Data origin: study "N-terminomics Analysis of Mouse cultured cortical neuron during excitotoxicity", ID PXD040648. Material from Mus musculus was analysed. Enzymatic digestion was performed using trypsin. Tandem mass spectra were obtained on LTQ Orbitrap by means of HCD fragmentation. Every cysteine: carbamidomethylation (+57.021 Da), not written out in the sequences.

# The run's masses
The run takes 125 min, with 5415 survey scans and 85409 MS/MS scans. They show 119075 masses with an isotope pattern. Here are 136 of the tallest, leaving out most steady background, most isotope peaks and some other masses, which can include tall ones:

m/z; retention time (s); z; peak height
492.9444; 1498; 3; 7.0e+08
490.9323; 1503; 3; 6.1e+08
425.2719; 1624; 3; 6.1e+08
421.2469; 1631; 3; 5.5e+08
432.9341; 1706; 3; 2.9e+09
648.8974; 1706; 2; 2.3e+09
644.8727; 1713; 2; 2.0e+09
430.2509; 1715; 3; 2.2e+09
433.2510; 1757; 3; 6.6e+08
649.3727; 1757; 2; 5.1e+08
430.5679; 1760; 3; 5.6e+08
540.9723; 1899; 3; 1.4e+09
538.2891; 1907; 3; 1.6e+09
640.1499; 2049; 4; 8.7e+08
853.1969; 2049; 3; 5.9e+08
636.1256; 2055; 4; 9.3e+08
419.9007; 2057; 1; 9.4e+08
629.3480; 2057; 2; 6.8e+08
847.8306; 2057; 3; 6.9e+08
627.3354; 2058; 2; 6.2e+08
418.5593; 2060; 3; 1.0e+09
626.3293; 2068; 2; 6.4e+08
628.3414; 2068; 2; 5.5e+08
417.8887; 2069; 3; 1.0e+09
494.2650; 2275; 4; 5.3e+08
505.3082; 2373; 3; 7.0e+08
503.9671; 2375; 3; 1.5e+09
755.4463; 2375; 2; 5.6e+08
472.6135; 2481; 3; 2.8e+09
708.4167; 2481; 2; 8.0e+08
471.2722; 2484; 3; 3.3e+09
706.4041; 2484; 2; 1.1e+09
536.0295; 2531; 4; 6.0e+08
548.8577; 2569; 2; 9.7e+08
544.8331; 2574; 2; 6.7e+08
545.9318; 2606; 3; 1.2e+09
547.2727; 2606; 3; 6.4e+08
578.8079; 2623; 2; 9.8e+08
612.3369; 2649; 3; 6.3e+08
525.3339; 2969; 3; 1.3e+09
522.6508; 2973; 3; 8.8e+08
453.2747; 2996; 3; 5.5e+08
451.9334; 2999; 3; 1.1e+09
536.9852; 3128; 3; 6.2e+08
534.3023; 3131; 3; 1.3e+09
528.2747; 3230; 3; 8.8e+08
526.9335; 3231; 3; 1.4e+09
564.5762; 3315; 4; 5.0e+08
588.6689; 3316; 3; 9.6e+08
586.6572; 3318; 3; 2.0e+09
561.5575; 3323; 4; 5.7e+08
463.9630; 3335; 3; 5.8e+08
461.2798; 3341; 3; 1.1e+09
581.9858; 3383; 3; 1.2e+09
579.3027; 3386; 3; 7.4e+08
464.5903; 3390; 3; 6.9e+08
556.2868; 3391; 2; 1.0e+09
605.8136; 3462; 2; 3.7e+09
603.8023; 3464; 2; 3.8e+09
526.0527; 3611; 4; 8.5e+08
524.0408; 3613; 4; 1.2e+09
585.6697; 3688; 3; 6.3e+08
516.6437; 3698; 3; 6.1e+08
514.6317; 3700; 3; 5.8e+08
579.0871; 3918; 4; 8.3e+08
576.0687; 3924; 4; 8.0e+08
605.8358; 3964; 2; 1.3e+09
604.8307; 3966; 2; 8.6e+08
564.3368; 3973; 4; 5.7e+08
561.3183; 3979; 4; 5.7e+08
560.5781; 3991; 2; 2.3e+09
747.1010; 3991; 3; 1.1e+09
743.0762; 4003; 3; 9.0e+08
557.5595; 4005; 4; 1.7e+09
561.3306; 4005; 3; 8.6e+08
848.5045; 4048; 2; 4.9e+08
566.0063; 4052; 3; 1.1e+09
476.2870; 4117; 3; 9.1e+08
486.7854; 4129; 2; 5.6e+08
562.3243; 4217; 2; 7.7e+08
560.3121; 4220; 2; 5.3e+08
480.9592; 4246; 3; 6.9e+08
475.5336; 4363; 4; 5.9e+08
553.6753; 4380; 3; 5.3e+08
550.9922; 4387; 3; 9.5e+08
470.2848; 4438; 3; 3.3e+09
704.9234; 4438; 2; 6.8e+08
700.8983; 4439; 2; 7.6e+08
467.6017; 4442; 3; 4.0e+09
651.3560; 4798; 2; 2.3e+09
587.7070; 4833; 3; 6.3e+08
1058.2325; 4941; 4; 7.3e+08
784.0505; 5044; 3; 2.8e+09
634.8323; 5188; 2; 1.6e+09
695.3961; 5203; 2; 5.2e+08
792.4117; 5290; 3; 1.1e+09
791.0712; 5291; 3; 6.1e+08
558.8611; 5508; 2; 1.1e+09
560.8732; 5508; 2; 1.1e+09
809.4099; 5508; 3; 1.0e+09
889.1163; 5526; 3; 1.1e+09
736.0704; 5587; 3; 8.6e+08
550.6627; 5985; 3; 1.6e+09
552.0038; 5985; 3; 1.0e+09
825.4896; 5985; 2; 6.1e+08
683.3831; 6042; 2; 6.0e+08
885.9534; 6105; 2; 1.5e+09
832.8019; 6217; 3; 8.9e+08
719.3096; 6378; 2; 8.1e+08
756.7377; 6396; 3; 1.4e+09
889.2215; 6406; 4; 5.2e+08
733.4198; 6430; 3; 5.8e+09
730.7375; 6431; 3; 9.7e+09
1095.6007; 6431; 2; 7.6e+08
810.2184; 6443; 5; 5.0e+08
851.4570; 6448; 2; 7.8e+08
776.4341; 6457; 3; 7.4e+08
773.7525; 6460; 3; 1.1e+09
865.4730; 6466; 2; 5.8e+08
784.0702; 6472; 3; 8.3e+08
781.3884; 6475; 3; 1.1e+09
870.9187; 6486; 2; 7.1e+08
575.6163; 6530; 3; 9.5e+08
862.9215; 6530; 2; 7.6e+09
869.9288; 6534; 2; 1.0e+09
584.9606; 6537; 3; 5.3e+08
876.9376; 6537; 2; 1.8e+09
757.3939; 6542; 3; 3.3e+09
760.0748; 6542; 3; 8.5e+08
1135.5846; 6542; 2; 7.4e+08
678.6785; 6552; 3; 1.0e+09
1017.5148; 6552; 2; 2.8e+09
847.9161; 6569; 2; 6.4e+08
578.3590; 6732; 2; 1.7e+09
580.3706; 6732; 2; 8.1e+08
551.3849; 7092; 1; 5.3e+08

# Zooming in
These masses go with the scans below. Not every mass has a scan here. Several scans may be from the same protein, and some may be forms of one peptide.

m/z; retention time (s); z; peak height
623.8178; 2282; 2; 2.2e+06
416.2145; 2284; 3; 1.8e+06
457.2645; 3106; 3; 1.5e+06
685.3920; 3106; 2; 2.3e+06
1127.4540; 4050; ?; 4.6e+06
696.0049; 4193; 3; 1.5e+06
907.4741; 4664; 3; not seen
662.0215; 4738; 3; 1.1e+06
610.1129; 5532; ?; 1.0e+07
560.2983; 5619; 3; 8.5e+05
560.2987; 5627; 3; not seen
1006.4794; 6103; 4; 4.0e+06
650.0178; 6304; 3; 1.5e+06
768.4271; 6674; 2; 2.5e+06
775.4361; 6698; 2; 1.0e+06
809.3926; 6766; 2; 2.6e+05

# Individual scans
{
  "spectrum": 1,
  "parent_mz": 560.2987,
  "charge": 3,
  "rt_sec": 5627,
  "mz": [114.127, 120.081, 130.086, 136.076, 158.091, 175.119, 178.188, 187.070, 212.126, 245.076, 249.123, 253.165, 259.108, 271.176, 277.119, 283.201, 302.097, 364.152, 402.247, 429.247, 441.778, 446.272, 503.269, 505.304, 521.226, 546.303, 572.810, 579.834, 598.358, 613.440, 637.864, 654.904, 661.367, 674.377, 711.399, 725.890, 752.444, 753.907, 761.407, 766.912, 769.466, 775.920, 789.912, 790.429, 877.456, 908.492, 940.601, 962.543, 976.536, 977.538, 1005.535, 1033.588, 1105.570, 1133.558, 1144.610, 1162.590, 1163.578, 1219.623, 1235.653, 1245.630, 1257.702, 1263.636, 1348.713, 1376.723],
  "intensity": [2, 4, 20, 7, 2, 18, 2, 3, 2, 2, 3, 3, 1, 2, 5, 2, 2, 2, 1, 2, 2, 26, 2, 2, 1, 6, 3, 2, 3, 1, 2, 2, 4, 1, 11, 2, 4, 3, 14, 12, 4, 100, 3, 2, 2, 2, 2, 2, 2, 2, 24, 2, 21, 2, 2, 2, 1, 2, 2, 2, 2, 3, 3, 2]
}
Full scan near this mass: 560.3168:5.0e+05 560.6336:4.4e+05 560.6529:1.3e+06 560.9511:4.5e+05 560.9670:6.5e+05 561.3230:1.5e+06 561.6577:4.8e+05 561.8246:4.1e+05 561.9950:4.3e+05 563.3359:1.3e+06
Best match: (me2)-EAEYFELPELVRR
Est. probability: 0.90
Source protein: BTB/POZ domain-containing protein KCTD12 (Kctd12, Q6WVG3)
Assigned peaks:
imm F: 120.081
a1: 130.086
imm Y: 136.076
y1-NH3: 158.091
y1: 175.119
int AEY: 364.152
y7(2+): 441.778
b4: 521.226
y9(2+): 579.834
y10(2+): 661.367
y11(2+): 725.890
y6-NH3: 752.444
y12(2+): 761.407
y6: 769.466

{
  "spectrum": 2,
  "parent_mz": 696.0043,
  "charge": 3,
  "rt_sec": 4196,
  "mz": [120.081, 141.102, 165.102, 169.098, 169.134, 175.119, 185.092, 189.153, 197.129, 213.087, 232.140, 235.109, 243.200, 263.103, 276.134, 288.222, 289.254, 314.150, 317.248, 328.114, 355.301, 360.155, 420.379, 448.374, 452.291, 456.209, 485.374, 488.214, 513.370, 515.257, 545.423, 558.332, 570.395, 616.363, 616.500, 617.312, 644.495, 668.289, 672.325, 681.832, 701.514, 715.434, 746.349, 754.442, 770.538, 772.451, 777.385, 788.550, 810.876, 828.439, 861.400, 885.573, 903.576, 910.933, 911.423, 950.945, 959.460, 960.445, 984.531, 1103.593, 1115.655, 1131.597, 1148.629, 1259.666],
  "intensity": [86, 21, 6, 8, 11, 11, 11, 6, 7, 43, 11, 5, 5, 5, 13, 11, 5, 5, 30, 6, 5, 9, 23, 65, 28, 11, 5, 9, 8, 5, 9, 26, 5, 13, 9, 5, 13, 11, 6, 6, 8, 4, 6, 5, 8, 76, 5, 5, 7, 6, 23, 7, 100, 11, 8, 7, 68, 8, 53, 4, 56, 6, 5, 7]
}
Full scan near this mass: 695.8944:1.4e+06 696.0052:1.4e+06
Best match: APPVTEEEWNRYVGPEGR
Est. probability: 0.99
Source protein: TBC1 domain family member 17 (Tbc1d17, Q8BYH7)
Assigned peaks:
a2: 141.102
b2: 169.098
y1: 175.119
y2: 232.140
y5: 515.257
y10(2+): 617.312
y17(3+): 672.325
y11(2+): 681.832
y12(2+): 746.349
y7: 777.385
y13(2+): 810.876
y14(2+): 861.400
y15(2+): 910.933
y16-NH3(2+): 950.945
y16(2+): 959.460

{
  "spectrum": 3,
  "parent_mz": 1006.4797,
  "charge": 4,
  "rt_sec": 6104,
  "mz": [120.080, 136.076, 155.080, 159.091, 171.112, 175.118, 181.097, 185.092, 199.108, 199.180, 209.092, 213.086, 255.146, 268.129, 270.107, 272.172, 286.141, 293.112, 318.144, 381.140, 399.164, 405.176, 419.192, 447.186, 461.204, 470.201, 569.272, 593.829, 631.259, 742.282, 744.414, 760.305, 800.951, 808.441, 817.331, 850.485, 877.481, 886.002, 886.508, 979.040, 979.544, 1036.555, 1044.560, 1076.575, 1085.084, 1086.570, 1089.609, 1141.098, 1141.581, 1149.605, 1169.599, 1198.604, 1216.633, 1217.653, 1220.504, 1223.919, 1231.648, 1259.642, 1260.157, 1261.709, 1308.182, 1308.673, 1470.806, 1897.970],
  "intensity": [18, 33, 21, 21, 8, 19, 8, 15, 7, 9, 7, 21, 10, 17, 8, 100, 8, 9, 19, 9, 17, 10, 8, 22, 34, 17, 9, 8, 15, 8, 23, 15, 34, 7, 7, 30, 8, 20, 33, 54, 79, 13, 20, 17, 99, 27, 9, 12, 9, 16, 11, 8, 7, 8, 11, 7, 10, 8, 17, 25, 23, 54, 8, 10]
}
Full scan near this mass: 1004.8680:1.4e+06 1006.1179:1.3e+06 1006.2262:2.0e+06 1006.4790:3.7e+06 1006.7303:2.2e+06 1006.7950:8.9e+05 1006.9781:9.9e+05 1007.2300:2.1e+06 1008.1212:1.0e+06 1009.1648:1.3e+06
Best match: GEPSTSEEEPTFDPGYEPDWAVISTVRPQPHLAEPR as its M+2 isotope
Est. probability: 0.90
Source protein: TBC1 domain family member 17 (Tbc1d17, Q8BYH7)
Assigned peaks:
imm F: 120.080
imm Y: 136.076
int PG: 155.080
imm W: 159.091
int AV: 171.112
y1: 175.118
int PT-H2O: 181.097
int PS: 185.092
int PT: 199.108
int DP: 213.086
y2-NH3: 255.146
int PST-H2O: 268.129
int DPG: 270.107
y2: 272.172
int PST: 286.141
int YE: 293.112
int PGY: 318.144
int PDW: 399.164
int PGYE: 447.186
int PTFD: 461.204
int PDWA: 470.201
int PDWAV: 569.272
int PSTSEE: 631.259
y13(2+): 744.414
y14(2+): 800.951
b8: 817.331
y15(2+): 850.485
y16-NH3(2+): 877.481
y16(2+): 886.002
y16(2+) 13C: 886.508
y17(2+): 979.040
y17(2+) 13C: 979.544
y18(2+): 1036.555
y9: 1044.560
y19-NH3(2+): 1076.575
y19(2+): 1085.084
y20-NH3(2+): 1141.098
y20(2+): 1149.605
y22(2+): 1259.642
y23(2+): 1308.182
y23(2+) 13C: 1308.673

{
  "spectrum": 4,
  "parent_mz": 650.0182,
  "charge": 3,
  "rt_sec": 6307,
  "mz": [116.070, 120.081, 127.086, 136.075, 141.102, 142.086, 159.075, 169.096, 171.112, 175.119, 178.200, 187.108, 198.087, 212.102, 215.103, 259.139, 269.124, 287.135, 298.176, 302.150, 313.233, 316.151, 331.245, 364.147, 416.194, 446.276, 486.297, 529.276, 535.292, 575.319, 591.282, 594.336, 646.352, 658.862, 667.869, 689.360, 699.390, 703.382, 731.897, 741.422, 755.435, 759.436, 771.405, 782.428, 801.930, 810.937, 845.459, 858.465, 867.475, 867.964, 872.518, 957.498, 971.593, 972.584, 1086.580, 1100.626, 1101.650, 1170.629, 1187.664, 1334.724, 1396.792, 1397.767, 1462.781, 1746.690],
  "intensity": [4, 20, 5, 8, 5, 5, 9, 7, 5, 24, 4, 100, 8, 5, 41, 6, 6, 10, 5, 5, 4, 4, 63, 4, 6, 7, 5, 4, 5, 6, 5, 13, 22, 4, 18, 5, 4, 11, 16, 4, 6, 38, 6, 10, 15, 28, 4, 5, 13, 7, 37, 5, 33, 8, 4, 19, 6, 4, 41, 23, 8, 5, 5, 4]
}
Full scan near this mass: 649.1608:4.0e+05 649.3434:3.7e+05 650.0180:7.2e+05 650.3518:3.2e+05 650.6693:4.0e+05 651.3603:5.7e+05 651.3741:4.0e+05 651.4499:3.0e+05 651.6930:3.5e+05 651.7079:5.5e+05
Best match: DVLGTGAFSEVILAEDK(me2)R
Est. probability: 0.90
Source protein: Calcium/calmodulin-dependent protein kinase type 1 (Camk1, Q91YS8)
Assigned peaks:
imm F: 120.081
int GT: 159.075
int LG: 171.112
y1: 175.119
a2: 187.108
b2: 215.103
int GTGA: 287.135
y2-H2O: 313.233
int SEV: 316.151
y2: 331.245
y3: 446.276
y8(2+): 486.297
y4: 575.319
y10(2+): 594.336
y5: 646.352
y11-H2O(2+): 658.862
y11(2+): 667.869
y12(2+): 703.382
y13(2+): 731.897
y6-H2O: 741.422
y6: 759.436
y14(2+): 782.428
y15-H2O(2+): 801.930
y15(2+): 810.937
y16-H2O(2+): 858.465
y16(2+): 867.475
y7: 872.518
y8: 971.593
y9: 1100.626
y10-NH3: 1170.629
y10: 1187.664
y11: 1334.724
y13: 1462.781

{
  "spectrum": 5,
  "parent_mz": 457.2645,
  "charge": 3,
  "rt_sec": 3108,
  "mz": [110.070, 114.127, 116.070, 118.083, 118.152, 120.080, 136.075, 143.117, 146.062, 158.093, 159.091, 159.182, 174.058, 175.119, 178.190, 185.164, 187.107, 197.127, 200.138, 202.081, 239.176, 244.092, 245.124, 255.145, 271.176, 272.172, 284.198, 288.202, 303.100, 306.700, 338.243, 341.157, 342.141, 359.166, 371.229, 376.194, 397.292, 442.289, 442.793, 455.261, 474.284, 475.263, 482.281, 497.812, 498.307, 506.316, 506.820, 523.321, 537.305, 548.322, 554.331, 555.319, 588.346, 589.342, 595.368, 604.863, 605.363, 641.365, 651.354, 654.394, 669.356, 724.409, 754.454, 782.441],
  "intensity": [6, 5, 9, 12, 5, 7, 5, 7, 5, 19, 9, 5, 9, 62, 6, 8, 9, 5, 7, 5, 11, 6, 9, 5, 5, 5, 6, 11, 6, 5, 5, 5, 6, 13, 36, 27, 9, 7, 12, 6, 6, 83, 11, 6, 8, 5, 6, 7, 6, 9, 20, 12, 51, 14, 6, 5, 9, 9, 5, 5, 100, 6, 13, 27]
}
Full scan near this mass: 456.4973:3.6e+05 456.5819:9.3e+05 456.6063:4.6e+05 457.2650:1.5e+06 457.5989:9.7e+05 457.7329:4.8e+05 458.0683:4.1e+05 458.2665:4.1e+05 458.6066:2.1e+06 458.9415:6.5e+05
Best match: not identified

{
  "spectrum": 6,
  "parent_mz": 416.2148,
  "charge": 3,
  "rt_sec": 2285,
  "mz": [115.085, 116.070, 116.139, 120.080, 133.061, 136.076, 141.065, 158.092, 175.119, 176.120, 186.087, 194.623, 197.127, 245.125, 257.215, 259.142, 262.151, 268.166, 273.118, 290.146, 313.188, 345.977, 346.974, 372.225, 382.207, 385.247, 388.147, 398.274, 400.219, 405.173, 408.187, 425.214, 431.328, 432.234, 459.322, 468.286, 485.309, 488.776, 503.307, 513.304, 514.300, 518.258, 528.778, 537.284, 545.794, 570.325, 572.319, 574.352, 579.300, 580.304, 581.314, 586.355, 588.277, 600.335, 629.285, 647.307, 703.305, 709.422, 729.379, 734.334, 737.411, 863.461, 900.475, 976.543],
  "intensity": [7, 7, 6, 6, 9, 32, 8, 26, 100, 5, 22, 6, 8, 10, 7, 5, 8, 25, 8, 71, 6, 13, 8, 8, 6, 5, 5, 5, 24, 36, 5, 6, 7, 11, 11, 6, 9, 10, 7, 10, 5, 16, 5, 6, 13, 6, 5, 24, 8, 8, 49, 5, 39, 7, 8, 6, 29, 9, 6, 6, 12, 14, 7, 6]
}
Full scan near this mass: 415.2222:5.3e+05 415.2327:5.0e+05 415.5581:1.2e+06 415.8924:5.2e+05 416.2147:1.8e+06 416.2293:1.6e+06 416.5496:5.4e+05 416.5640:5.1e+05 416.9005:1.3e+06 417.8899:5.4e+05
Best match: no confident match

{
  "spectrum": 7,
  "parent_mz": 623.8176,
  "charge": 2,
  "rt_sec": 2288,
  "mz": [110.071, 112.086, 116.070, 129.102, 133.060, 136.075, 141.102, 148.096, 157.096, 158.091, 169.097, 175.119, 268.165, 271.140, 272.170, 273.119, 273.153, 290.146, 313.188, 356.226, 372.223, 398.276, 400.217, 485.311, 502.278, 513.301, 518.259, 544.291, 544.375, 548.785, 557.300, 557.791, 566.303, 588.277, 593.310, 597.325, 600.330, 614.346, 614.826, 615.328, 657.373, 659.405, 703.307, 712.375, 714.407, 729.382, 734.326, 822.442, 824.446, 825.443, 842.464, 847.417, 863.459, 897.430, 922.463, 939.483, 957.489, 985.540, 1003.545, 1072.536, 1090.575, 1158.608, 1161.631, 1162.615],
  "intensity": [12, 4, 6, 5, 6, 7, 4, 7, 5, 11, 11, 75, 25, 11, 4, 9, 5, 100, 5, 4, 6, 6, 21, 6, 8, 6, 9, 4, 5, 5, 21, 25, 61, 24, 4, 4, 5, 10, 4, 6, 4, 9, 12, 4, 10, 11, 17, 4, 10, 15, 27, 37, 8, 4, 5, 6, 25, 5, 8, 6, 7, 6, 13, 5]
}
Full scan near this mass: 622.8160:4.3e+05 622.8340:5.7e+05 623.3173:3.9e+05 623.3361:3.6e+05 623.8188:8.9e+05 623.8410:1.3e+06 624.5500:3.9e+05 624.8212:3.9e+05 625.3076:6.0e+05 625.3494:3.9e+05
Best match: DQK(me2)LSELDDR
Est. probability: 0.90
Source protein: Vesicle-associated membrane protein 2 (Vamp2, P63044) (or a close relative)
Assigned peaks:
imm R-NH3: 112.086
y1-NH3: 158.091
y1: 175.119
y2-NH3: 273.119
y2: 290.146
a3: 372.223
int QK(me2)L: 398.276
b3: 400.217
a4: 485.311
y8(2+): 502.278
b4: 513.301
y4: 518.259
y9-H2O(2+): 557.300
y9-NH3(2+): 557.791
y9(2+): 566.303
b5: 600.330
b6: 729.382
y6: 734.326
b7-H2O: 824.446
b7-NH3: 825.443
b7: 842.464
y7: 847.417
b8-H2O: 939.483
b8: 957.489
y8-H2O: 985.540
y8: 1003.545
b9: 1072.536

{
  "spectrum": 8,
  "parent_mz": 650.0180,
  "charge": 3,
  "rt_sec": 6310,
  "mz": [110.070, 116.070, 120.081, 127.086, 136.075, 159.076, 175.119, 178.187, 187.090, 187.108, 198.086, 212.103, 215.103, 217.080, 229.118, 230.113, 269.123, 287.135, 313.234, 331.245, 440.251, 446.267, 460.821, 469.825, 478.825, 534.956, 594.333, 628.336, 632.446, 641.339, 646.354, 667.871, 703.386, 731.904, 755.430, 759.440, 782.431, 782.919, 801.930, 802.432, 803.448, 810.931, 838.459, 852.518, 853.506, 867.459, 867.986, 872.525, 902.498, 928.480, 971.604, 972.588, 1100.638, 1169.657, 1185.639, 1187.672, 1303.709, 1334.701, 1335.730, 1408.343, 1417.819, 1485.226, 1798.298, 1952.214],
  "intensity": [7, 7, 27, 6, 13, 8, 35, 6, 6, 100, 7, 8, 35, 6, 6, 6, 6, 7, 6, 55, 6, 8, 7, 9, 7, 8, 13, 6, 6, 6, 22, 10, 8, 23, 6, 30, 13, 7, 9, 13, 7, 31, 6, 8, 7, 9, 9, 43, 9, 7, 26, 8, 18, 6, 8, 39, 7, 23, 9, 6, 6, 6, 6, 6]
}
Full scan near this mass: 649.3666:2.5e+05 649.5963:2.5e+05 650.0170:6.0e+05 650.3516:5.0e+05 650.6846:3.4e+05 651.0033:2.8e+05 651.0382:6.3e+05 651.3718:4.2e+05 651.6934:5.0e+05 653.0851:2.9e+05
Same precursor as scan 4 and at about the same time. Shared peaks include scan 4's y10, y10(2+), y11(2+), y12(2+), y13(2+), y14(2+), y15(2+) and y16(2+).
Best match: DVLGTGAFSEVILAEDK(me2)R
Est. probability: 0.90
Source protein: Calcium/calmodulin-dependent protein kinase type 1 (Camk1, Q91YS8)
Assigned peaks:
imm F: 120.081
int GT: 159.076
y1: 175.119
a2: 187.108
int TGA-H2O: 212.103
b2: 215.103
int SE: 217.080
int EV: 229.118
int TGA: 230.113
int GTGA: 287.135
y2-H2O: 313.234
y2: 331.245
y3: 446.267
y10(2+): 594.333
y5-H2O: 628.336
y5: 646.354
y11(2+): 667.871
y12(2+): 703.386
y13(2+): 731.904
y6: 759.440
y14(2+): 782.431
y15-H2O(2+): 801.930
y15-NH3(2+): 802.432
y15(2+): 810.931
y16(2+): 867.459
y7: 872.525
y8: 971.604
y9: 1100.638
y10-H2O: 1169.657
y10: 1187.672

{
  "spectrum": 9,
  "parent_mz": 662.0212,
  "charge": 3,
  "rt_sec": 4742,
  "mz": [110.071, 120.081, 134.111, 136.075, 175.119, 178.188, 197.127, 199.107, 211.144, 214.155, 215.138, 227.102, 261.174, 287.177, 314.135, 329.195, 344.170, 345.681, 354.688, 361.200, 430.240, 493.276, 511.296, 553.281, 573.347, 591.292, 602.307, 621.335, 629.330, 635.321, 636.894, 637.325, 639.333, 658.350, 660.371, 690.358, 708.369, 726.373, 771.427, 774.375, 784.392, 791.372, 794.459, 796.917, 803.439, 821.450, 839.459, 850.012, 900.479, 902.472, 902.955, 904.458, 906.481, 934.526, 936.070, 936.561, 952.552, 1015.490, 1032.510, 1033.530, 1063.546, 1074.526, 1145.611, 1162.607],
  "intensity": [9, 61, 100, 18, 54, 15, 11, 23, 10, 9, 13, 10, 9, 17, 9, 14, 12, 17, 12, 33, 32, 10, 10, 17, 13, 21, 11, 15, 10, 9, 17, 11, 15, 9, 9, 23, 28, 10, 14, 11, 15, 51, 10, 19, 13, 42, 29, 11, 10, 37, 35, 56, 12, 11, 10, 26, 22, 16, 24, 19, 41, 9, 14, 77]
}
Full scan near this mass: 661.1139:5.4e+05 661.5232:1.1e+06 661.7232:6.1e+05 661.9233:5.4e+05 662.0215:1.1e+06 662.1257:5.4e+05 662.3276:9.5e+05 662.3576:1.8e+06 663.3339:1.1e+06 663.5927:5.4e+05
Best match: EPQK(me2)QSLIQLEATEWR
Est. probability: 0.85
Also possible: something else, 0.15
Source protein: Phostensin (Ppp1r18, Q8BQ30)
Assigned peaks:
y1: 175.119
a2: 199.107
b2: 227.102
y2-NH3: 344.170
b6-H2O(2+): 354.688
y2: 361.200
b4-H2O: 493.276
b4: 511.296
y4: 591.292
b5-H2O: 621.335
b6-H2O: 708.369
b6: 726.373
y6: 791.372
b14-H2O(2+): 803.439
b7-H2O: 821.450
b7: 839.459
y7: 904.458
b8-H2O: 934.526
b8: 952.552
y8-NH3: 1015.490
y8: 1032.510
y9: 1145.611

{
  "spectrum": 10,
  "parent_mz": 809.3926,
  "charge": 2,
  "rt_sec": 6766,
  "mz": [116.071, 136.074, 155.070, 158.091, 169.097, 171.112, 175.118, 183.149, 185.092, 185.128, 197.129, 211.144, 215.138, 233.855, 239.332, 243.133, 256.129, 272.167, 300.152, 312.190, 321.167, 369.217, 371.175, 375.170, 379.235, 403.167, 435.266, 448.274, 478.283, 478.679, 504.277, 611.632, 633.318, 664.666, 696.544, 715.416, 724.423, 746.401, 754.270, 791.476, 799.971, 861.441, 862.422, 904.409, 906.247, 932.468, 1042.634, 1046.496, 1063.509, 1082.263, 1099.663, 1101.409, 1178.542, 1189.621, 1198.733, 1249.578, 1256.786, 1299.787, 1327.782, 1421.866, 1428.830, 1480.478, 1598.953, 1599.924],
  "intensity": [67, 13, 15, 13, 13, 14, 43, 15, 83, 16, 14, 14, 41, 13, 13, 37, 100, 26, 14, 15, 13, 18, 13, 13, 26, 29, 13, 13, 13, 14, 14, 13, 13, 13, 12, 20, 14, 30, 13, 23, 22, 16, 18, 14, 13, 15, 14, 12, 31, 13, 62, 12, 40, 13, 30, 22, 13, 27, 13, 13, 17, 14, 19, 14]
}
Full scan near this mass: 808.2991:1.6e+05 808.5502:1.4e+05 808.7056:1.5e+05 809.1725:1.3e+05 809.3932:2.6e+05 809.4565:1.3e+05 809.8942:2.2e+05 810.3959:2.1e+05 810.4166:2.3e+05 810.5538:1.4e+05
Best match: (ac)-AAALADMADLEELSR
Est. probability: 0.99
Source protein: Zinc finger protein AEBP2 (Aebp2, Q9Z248)
Assigned peaks:
y1-NH3: 158.091
y1: 175.118
b2: 185.092
b3: 256.129
int LAD: 300.152
b4: 369.217
y4: 504.277
y5: 633.318
y6: 746.401
y7: 861.441
y8: 932.468
y9-NH3: 1046.496
y9: 1063.509
y10: 1178.542
y11: 1249.578

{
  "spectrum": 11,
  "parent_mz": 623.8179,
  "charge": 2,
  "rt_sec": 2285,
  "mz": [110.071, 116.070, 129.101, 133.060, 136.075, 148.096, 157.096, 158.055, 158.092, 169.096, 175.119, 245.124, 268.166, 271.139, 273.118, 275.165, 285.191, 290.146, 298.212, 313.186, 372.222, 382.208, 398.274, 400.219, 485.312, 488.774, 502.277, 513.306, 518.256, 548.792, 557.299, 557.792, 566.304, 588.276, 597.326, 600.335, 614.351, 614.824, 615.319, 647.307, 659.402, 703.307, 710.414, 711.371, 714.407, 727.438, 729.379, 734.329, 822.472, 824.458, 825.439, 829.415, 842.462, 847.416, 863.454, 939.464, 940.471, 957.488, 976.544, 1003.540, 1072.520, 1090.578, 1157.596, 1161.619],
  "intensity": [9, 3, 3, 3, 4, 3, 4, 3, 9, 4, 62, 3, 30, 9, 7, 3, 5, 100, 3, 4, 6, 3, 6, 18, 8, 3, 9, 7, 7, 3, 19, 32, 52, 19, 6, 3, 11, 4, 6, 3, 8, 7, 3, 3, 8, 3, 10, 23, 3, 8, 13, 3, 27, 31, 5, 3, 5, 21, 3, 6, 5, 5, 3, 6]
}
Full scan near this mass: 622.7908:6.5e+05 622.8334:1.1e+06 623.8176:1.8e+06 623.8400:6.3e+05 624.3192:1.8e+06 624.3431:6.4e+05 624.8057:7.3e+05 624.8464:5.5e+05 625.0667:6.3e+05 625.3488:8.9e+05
The same precursor as scan 7 and at about the same time. The peaks in common include scan 7's y1, y2, y4, y6, y7, y8, y8(2+) and y9(2+).
Best match: DQK(me2)LSELDDR
Est. probability: 0.90
Source protein: Vesicle-associated membrane protein 2 (Vamp2, P63044) (or a close relative)
Assigned peaks:
y1-NH3: 158.092
y1: 175.119
y2-NH3: 273.118
int QK(me2): 285.191
y2: 290.146
a3: 372.222
b3-H2O: 382.208
int QK(me2)L: 398.274
b3: 400.219
a4: 485.312
y8(2+): 502.277
b4: 513.306
y4: 518.256
y9-H2O(2+): 557.299
y9-NH3(2+): 557.792
y9(2+): 566.304
b5: 600.335
b6-H2O: 711.371
b6: 729.379
y6: 734.329
b7-H2O: 824.458
b7-NH3: 825.439
b7: 842.462
y7: 847.416
b8-NH3: 940.471
b8: 957.488
y8: 1003.540
b9: 1072.520

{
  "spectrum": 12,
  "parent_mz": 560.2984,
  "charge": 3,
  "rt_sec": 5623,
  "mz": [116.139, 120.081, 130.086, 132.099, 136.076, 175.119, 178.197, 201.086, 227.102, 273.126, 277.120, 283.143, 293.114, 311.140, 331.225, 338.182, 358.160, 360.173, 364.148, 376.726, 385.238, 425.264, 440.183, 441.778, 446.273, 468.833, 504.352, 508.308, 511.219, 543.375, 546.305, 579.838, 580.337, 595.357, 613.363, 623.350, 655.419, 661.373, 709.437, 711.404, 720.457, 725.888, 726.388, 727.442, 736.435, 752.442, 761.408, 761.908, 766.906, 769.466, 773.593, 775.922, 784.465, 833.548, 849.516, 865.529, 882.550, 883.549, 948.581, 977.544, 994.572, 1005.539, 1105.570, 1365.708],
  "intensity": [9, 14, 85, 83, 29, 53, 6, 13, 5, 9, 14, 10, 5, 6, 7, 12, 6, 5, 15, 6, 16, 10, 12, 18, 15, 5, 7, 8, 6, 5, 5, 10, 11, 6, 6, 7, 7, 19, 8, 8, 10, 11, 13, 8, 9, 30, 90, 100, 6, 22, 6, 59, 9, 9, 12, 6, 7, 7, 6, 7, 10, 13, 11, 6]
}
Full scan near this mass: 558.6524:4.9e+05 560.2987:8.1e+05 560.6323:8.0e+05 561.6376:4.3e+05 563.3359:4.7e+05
The same precursor as scan 1 and at about the same time. Recurring here: scan 1's y1, y6, y7(2+), y9(2+), y10(2+), y11(2+) and y12(2+).
Best match: (me2)-EAEYFELPELVRR
Est. probability: 0.90
Source protein: BTB/POZ domain-containing protein KCTD12 (Kctd12, Q6WVG3)
Assigned peaks:
imm F: 120.081
a1: 130.086
imm Y: 136.076
y1: 175.119
int AE: 201.086
int PE: 227.102
int FE: 277.120
int YF-CO: 283.143
int EY: 293.114
int YF: 311.140
y2: 331.225
b3: 358.160
int AEY: 364.148
y6-NH3(2+): 376.726
y6(2+): 385.238
int EYF: 440.183
y7(2+): 441.778
int AEYF: 511.219
y4: 543.375
y9(2+): 579.838
y9(2+) 13C: 580.337
int PELVR: 595.357
y10(2+): 661.373
y11(2+): 725.888
y11(2+) 13C: 726.388
y6-NH3: 752.442
y12(2+): 761.408
y12(2+) 13C: 761.908
y6: 769.466
y7-NH3: 865.529
y7: 882.550
y7 13C: 883.549
y8-NH3: 994.572

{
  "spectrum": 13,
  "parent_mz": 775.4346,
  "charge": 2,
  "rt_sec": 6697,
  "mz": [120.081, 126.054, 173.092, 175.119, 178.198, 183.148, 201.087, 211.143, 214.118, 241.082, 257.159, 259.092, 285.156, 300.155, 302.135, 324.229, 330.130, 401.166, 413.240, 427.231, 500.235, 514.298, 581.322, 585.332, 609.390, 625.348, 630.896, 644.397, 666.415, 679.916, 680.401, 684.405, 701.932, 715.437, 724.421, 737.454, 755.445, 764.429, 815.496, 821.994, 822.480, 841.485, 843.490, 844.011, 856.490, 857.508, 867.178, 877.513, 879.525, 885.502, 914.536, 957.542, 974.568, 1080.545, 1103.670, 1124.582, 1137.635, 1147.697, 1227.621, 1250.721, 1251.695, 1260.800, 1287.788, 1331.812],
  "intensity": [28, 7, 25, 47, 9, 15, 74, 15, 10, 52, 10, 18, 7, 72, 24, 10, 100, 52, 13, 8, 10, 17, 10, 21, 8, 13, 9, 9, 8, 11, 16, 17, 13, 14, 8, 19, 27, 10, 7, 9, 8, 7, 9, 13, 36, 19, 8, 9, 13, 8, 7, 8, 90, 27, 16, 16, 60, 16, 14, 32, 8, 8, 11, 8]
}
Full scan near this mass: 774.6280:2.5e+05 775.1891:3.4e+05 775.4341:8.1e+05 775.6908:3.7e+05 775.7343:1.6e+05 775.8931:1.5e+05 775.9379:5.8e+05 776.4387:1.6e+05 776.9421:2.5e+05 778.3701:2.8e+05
Best match: not identified

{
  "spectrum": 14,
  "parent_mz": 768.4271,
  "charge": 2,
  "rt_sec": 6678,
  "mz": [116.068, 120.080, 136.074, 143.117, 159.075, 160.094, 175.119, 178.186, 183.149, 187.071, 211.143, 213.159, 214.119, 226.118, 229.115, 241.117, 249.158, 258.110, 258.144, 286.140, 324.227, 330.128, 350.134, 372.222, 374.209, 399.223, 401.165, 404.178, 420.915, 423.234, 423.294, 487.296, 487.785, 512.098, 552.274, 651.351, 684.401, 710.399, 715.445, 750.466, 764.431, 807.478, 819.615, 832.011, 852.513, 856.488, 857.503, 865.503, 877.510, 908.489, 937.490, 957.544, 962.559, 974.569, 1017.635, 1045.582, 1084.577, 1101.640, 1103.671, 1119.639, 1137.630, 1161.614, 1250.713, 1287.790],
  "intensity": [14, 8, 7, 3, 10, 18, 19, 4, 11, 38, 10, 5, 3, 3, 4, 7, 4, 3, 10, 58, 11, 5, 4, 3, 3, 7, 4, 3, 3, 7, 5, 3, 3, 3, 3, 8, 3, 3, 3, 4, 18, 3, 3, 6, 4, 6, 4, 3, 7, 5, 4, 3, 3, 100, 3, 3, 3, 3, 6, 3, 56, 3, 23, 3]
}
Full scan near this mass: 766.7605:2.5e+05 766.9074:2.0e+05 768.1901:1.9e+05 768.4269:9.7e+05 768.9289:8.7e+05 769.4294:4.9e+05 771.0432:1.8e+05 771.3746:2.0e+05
Best match: DAVIYPILVEFTR
Est. probability: 0.99
Source protein: Hypoxia up-regulated protein 1 (Hyou1, Q9JKR6)
Assigned peaks:
imm F: 120.080
imm Y: 136.074
a2: 159.075
y1: 175.119
int PI-CO: 183.149
b2: 187.071
int PI: 211.143
int VI: 213.159
a3: 258.144
b3: 286.140
int PIL: 324.227
y6-NH3(2+): 374.209
b4: 399.223
y3: 423.234
int PILV: 423.294
y8(2+): 487.785
y4: 552.274
y5: 651.351
y6: 764.431
y7: 877.510
y8-NH3: 957.544
y8: 974.569
y9: 1137.630
y10: 1250.713

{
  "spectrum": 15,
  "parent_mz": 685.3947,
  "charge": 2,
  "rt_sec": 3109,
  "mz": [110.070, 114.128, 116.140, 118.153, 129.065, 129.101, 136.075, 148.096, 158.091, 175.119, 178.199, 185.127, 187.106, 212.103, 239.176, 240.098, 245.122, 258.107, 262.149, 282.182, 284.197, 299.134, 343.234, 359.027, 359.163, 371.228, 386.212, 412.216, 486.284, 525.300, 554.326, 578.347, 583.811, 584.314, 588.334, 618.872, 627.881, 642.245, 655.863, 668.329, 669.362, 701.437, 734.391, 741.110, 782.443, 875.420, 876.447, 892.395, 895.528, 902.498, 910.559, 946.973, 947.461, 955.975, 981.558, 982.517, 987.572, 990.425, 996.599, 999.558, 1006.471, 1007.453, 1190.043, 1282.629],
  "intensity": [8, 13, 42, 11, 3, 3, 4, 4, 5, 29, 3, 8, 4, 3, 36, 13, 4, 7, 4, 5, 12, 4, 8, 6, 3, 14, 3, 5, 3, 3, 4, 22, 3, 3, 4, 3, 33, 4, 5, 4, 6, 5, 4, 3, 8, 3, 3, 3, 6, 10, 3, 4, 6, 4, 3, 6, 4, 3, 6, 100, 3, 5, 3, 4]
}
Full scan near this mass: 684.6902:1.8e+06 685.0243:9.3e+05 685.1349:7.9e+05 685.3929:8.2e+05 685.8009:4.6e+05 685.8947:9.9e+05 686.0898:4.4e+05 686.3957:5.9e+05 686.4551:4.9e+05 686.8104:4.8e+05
Best match: DVK(me2)PSNILVNSR
Est. probability: 0.90
Source protein: Dual specificity mitogen-activated protein kinase kinase 1 (Map2k1, P31938) (or a close relative)
Assigned peaks:
y1-NH3: 158.091
y1: 175.119
a2: 187.106
y2-NH3: 245.122
y2: 262.149
int PSN: 299.134
a3: 343.234
y3-NH3: 359.163
b3: 371.228
int PSNI: 412.216
int PSNIL: 525.300
y10(2+): 578.347
y11-H2O(2+): 618.872
y11(2+): 627.881
b6: 669.362
y6: 701.437
b7: 782.443
b8: 895.528
y8: 902.498
y9-H2O: 981.558
y9: 999.558

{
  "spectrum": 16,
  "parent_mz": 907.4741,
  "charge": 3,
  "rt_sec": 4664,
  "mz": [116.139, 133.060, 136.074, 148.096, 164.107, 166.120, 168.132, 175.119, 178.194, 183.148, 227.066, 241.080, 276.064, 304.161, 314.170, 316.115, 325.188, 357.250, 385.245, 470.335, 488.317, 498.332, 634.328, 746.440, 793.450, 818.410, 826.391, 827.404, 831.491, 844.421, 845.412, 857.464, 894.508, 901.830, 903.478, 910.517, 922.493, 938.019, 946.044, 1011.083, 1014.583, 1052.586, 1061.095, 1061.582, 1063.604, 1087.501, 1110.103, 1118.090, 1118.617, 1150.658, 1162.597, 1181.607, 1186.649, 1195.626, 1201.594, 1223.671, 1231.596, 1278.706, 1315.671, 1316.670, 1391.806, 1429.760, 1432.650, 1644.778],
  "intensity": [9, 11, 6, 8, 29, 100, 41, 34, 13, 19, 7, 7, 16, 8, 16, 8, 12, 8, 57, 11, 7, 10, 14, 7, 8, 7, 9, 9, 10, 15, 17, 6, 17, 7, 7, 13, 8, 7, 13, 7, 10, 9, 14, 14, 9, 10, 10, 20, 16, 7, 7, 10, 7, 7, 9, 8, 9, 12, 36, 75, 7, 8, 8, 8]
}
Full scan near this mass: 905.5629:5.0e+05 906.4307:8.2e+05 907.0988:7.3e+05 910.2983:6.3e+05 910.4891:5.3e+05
Best match: DCPLNTEAASNK(me2)LQSSNIFTVAK(me2)R
Est. probability: 0.40
Also possible: something else, 0.60
Source protein: AP-1 complex subunit beta-1 (Ap1b1, O35643), if the peptide is right
Assigned peaks:
y1: 175.119
b2: 276.064
y14(2+): 831.491
y16(2+): 910.517
y17(2+): 946.044
y19-NH3(2+): 1052.586
y19(2+): 1061.095
y20(2+): 1118.090
y10: 1150.658
y11: 1278.706
y12: 1391.806

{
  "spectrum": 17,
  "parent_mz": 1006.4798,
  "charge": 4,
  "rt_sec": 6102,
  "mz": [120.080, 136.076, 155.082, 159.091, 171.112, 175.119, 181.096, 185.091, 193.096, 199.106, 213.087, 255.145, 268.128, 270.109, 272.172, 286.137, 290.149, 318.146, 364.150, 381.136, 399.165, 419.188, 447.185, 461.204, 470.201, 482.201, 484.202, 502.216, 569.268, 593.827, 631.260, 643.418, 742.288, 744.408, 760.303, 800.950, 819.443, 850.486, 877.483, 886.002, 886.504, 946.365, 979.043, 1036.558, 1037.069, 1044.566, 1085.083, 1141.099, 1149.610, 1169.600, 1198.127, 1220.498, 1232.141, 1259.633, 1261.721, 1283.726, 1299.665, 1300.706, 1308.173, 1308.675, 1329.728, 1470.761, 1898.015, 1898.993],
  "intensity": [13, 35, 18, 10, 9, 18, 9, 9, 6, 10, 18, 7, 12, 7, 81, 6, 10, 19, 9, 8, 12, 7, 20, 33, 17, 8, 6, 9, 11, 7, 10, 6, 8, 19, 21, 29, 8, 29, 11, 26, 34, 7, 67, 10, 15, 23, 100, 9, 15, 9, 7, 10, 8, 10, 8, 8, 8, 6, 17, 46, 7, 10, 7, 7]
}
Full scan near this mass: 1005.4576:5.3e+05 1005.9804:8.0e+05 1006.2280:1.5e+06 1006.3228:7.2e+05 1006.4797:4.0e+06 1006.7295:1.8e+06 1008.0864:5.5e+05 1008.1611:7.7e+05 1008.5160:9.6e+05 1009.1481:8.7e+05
Best match: GEPSTSEEEPTFDPGYEPDWAVISTVRPQPHLAEPR as its M+2 isotope
Est. probability: 0.90
Source protein: TBC1 domain family member 17 (Tbc1d17, Q8BYH7)
Assigned peaks:
imm F: 120.080
imm Y: 136.076
int PG: 155.082
imm W: 159.091
int AV: 171.112
y1: 175.119
int PT-H2O: 181.096
int PS: 185.091
int PT: 199.106
int DP: 213.087
y2-NH3: 255.145
int PST-H2O: 268.128
int DPG: 270.109
y2: 272.172
int PST: 286.137
int PGY: 318.146
int TFD: 364.150
int PDW: 399.165
int PGYE: 447.185
int PTFD: 461.204
int PDWA: 470.201
int PSTSE: 502.216
int PSTSEE: 631.260
y13(2+): 744.408
y14(2+): 800.950
y7: 819.443
y15(2+): 850.486
y16-NH3(2+): 877.483
y16(2+): 886.002
y16(2+) 13C: 886.504
b9: 946.365
y17(2+): 979.043
y18(2+): 1036.558
y9: 1044.566
y19(2+): 1085.083
y20-NH3(2+): 1141.099
y20(2+): 1149.610
y23-NH3(2+): 1299.665
y23(2+): 1308.173
y23(2+) 13C: 1308.675

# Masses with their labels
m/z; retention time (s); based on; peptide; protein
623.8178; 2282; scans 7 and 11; DQK(me2)LSELDDR; Vamp2 (or a close relative)
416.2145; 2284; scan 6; unlabelled; -
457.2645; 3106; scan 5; unlabelled; -
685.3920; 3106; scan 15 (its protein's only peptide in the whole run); DVK(me2)PSNILVNSR; Map2k1 (or a close relative) (rests on one peptide)
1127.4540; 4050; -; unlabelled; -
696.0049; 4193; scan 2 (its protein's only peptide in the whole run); APPVTEEEWNRYVGPEGR; Tbc1d17 (rests on one peptide)
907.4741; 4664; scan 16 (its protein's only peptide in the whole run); DCPLNTEAASNK(me2)LQSSNIFTVAK(me2)R (only a guess); Ap1b1, if the peptide is right (rests on one peptide)
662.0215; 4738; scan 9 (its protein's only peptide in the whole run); EPQK(me2)QSLIQLEATEWR; Ppp1r18 (rests on one peptide)
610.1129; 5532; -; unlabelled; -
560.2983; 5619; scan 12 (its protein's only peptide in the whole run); (me2)-EAEYFELPELVRR; Kctd12 (rests on one peptide)
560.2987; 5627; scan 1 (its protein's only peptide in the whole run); (me2)-EAEYFELPELVRR; Kctd12 (rests on one peptide)
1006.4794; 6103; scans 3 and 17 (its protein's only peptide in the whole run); GEPSTSEEEPTFDPGYEPDWAVISTVRPQPHLAEPR as its M+2 isotope; Tbc1d17 (rests on one peptide)
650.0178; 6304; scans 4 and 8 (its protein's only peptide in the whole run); DVLGTGAFSEVILAEDK(me2)R; Camk1 (rests on one peptide)
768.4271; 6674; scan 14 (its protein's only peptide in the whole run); DAVIYPILVEFTR; Hyou1 (rests on one peptide)
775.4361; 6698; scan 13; unlabelled; -
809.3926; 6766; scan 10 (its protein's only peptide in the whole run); (ac)-AAALADMADLEELSR; Aebp2 (rests on one peptide)

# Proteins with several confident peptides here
- Scans 2, 3 and 17: 2 peptides of TBC1 domain family member 17 (Tbc1d17, Q8BYH7). These scans cover residues 69-104 and 278-295 of its 645 residues.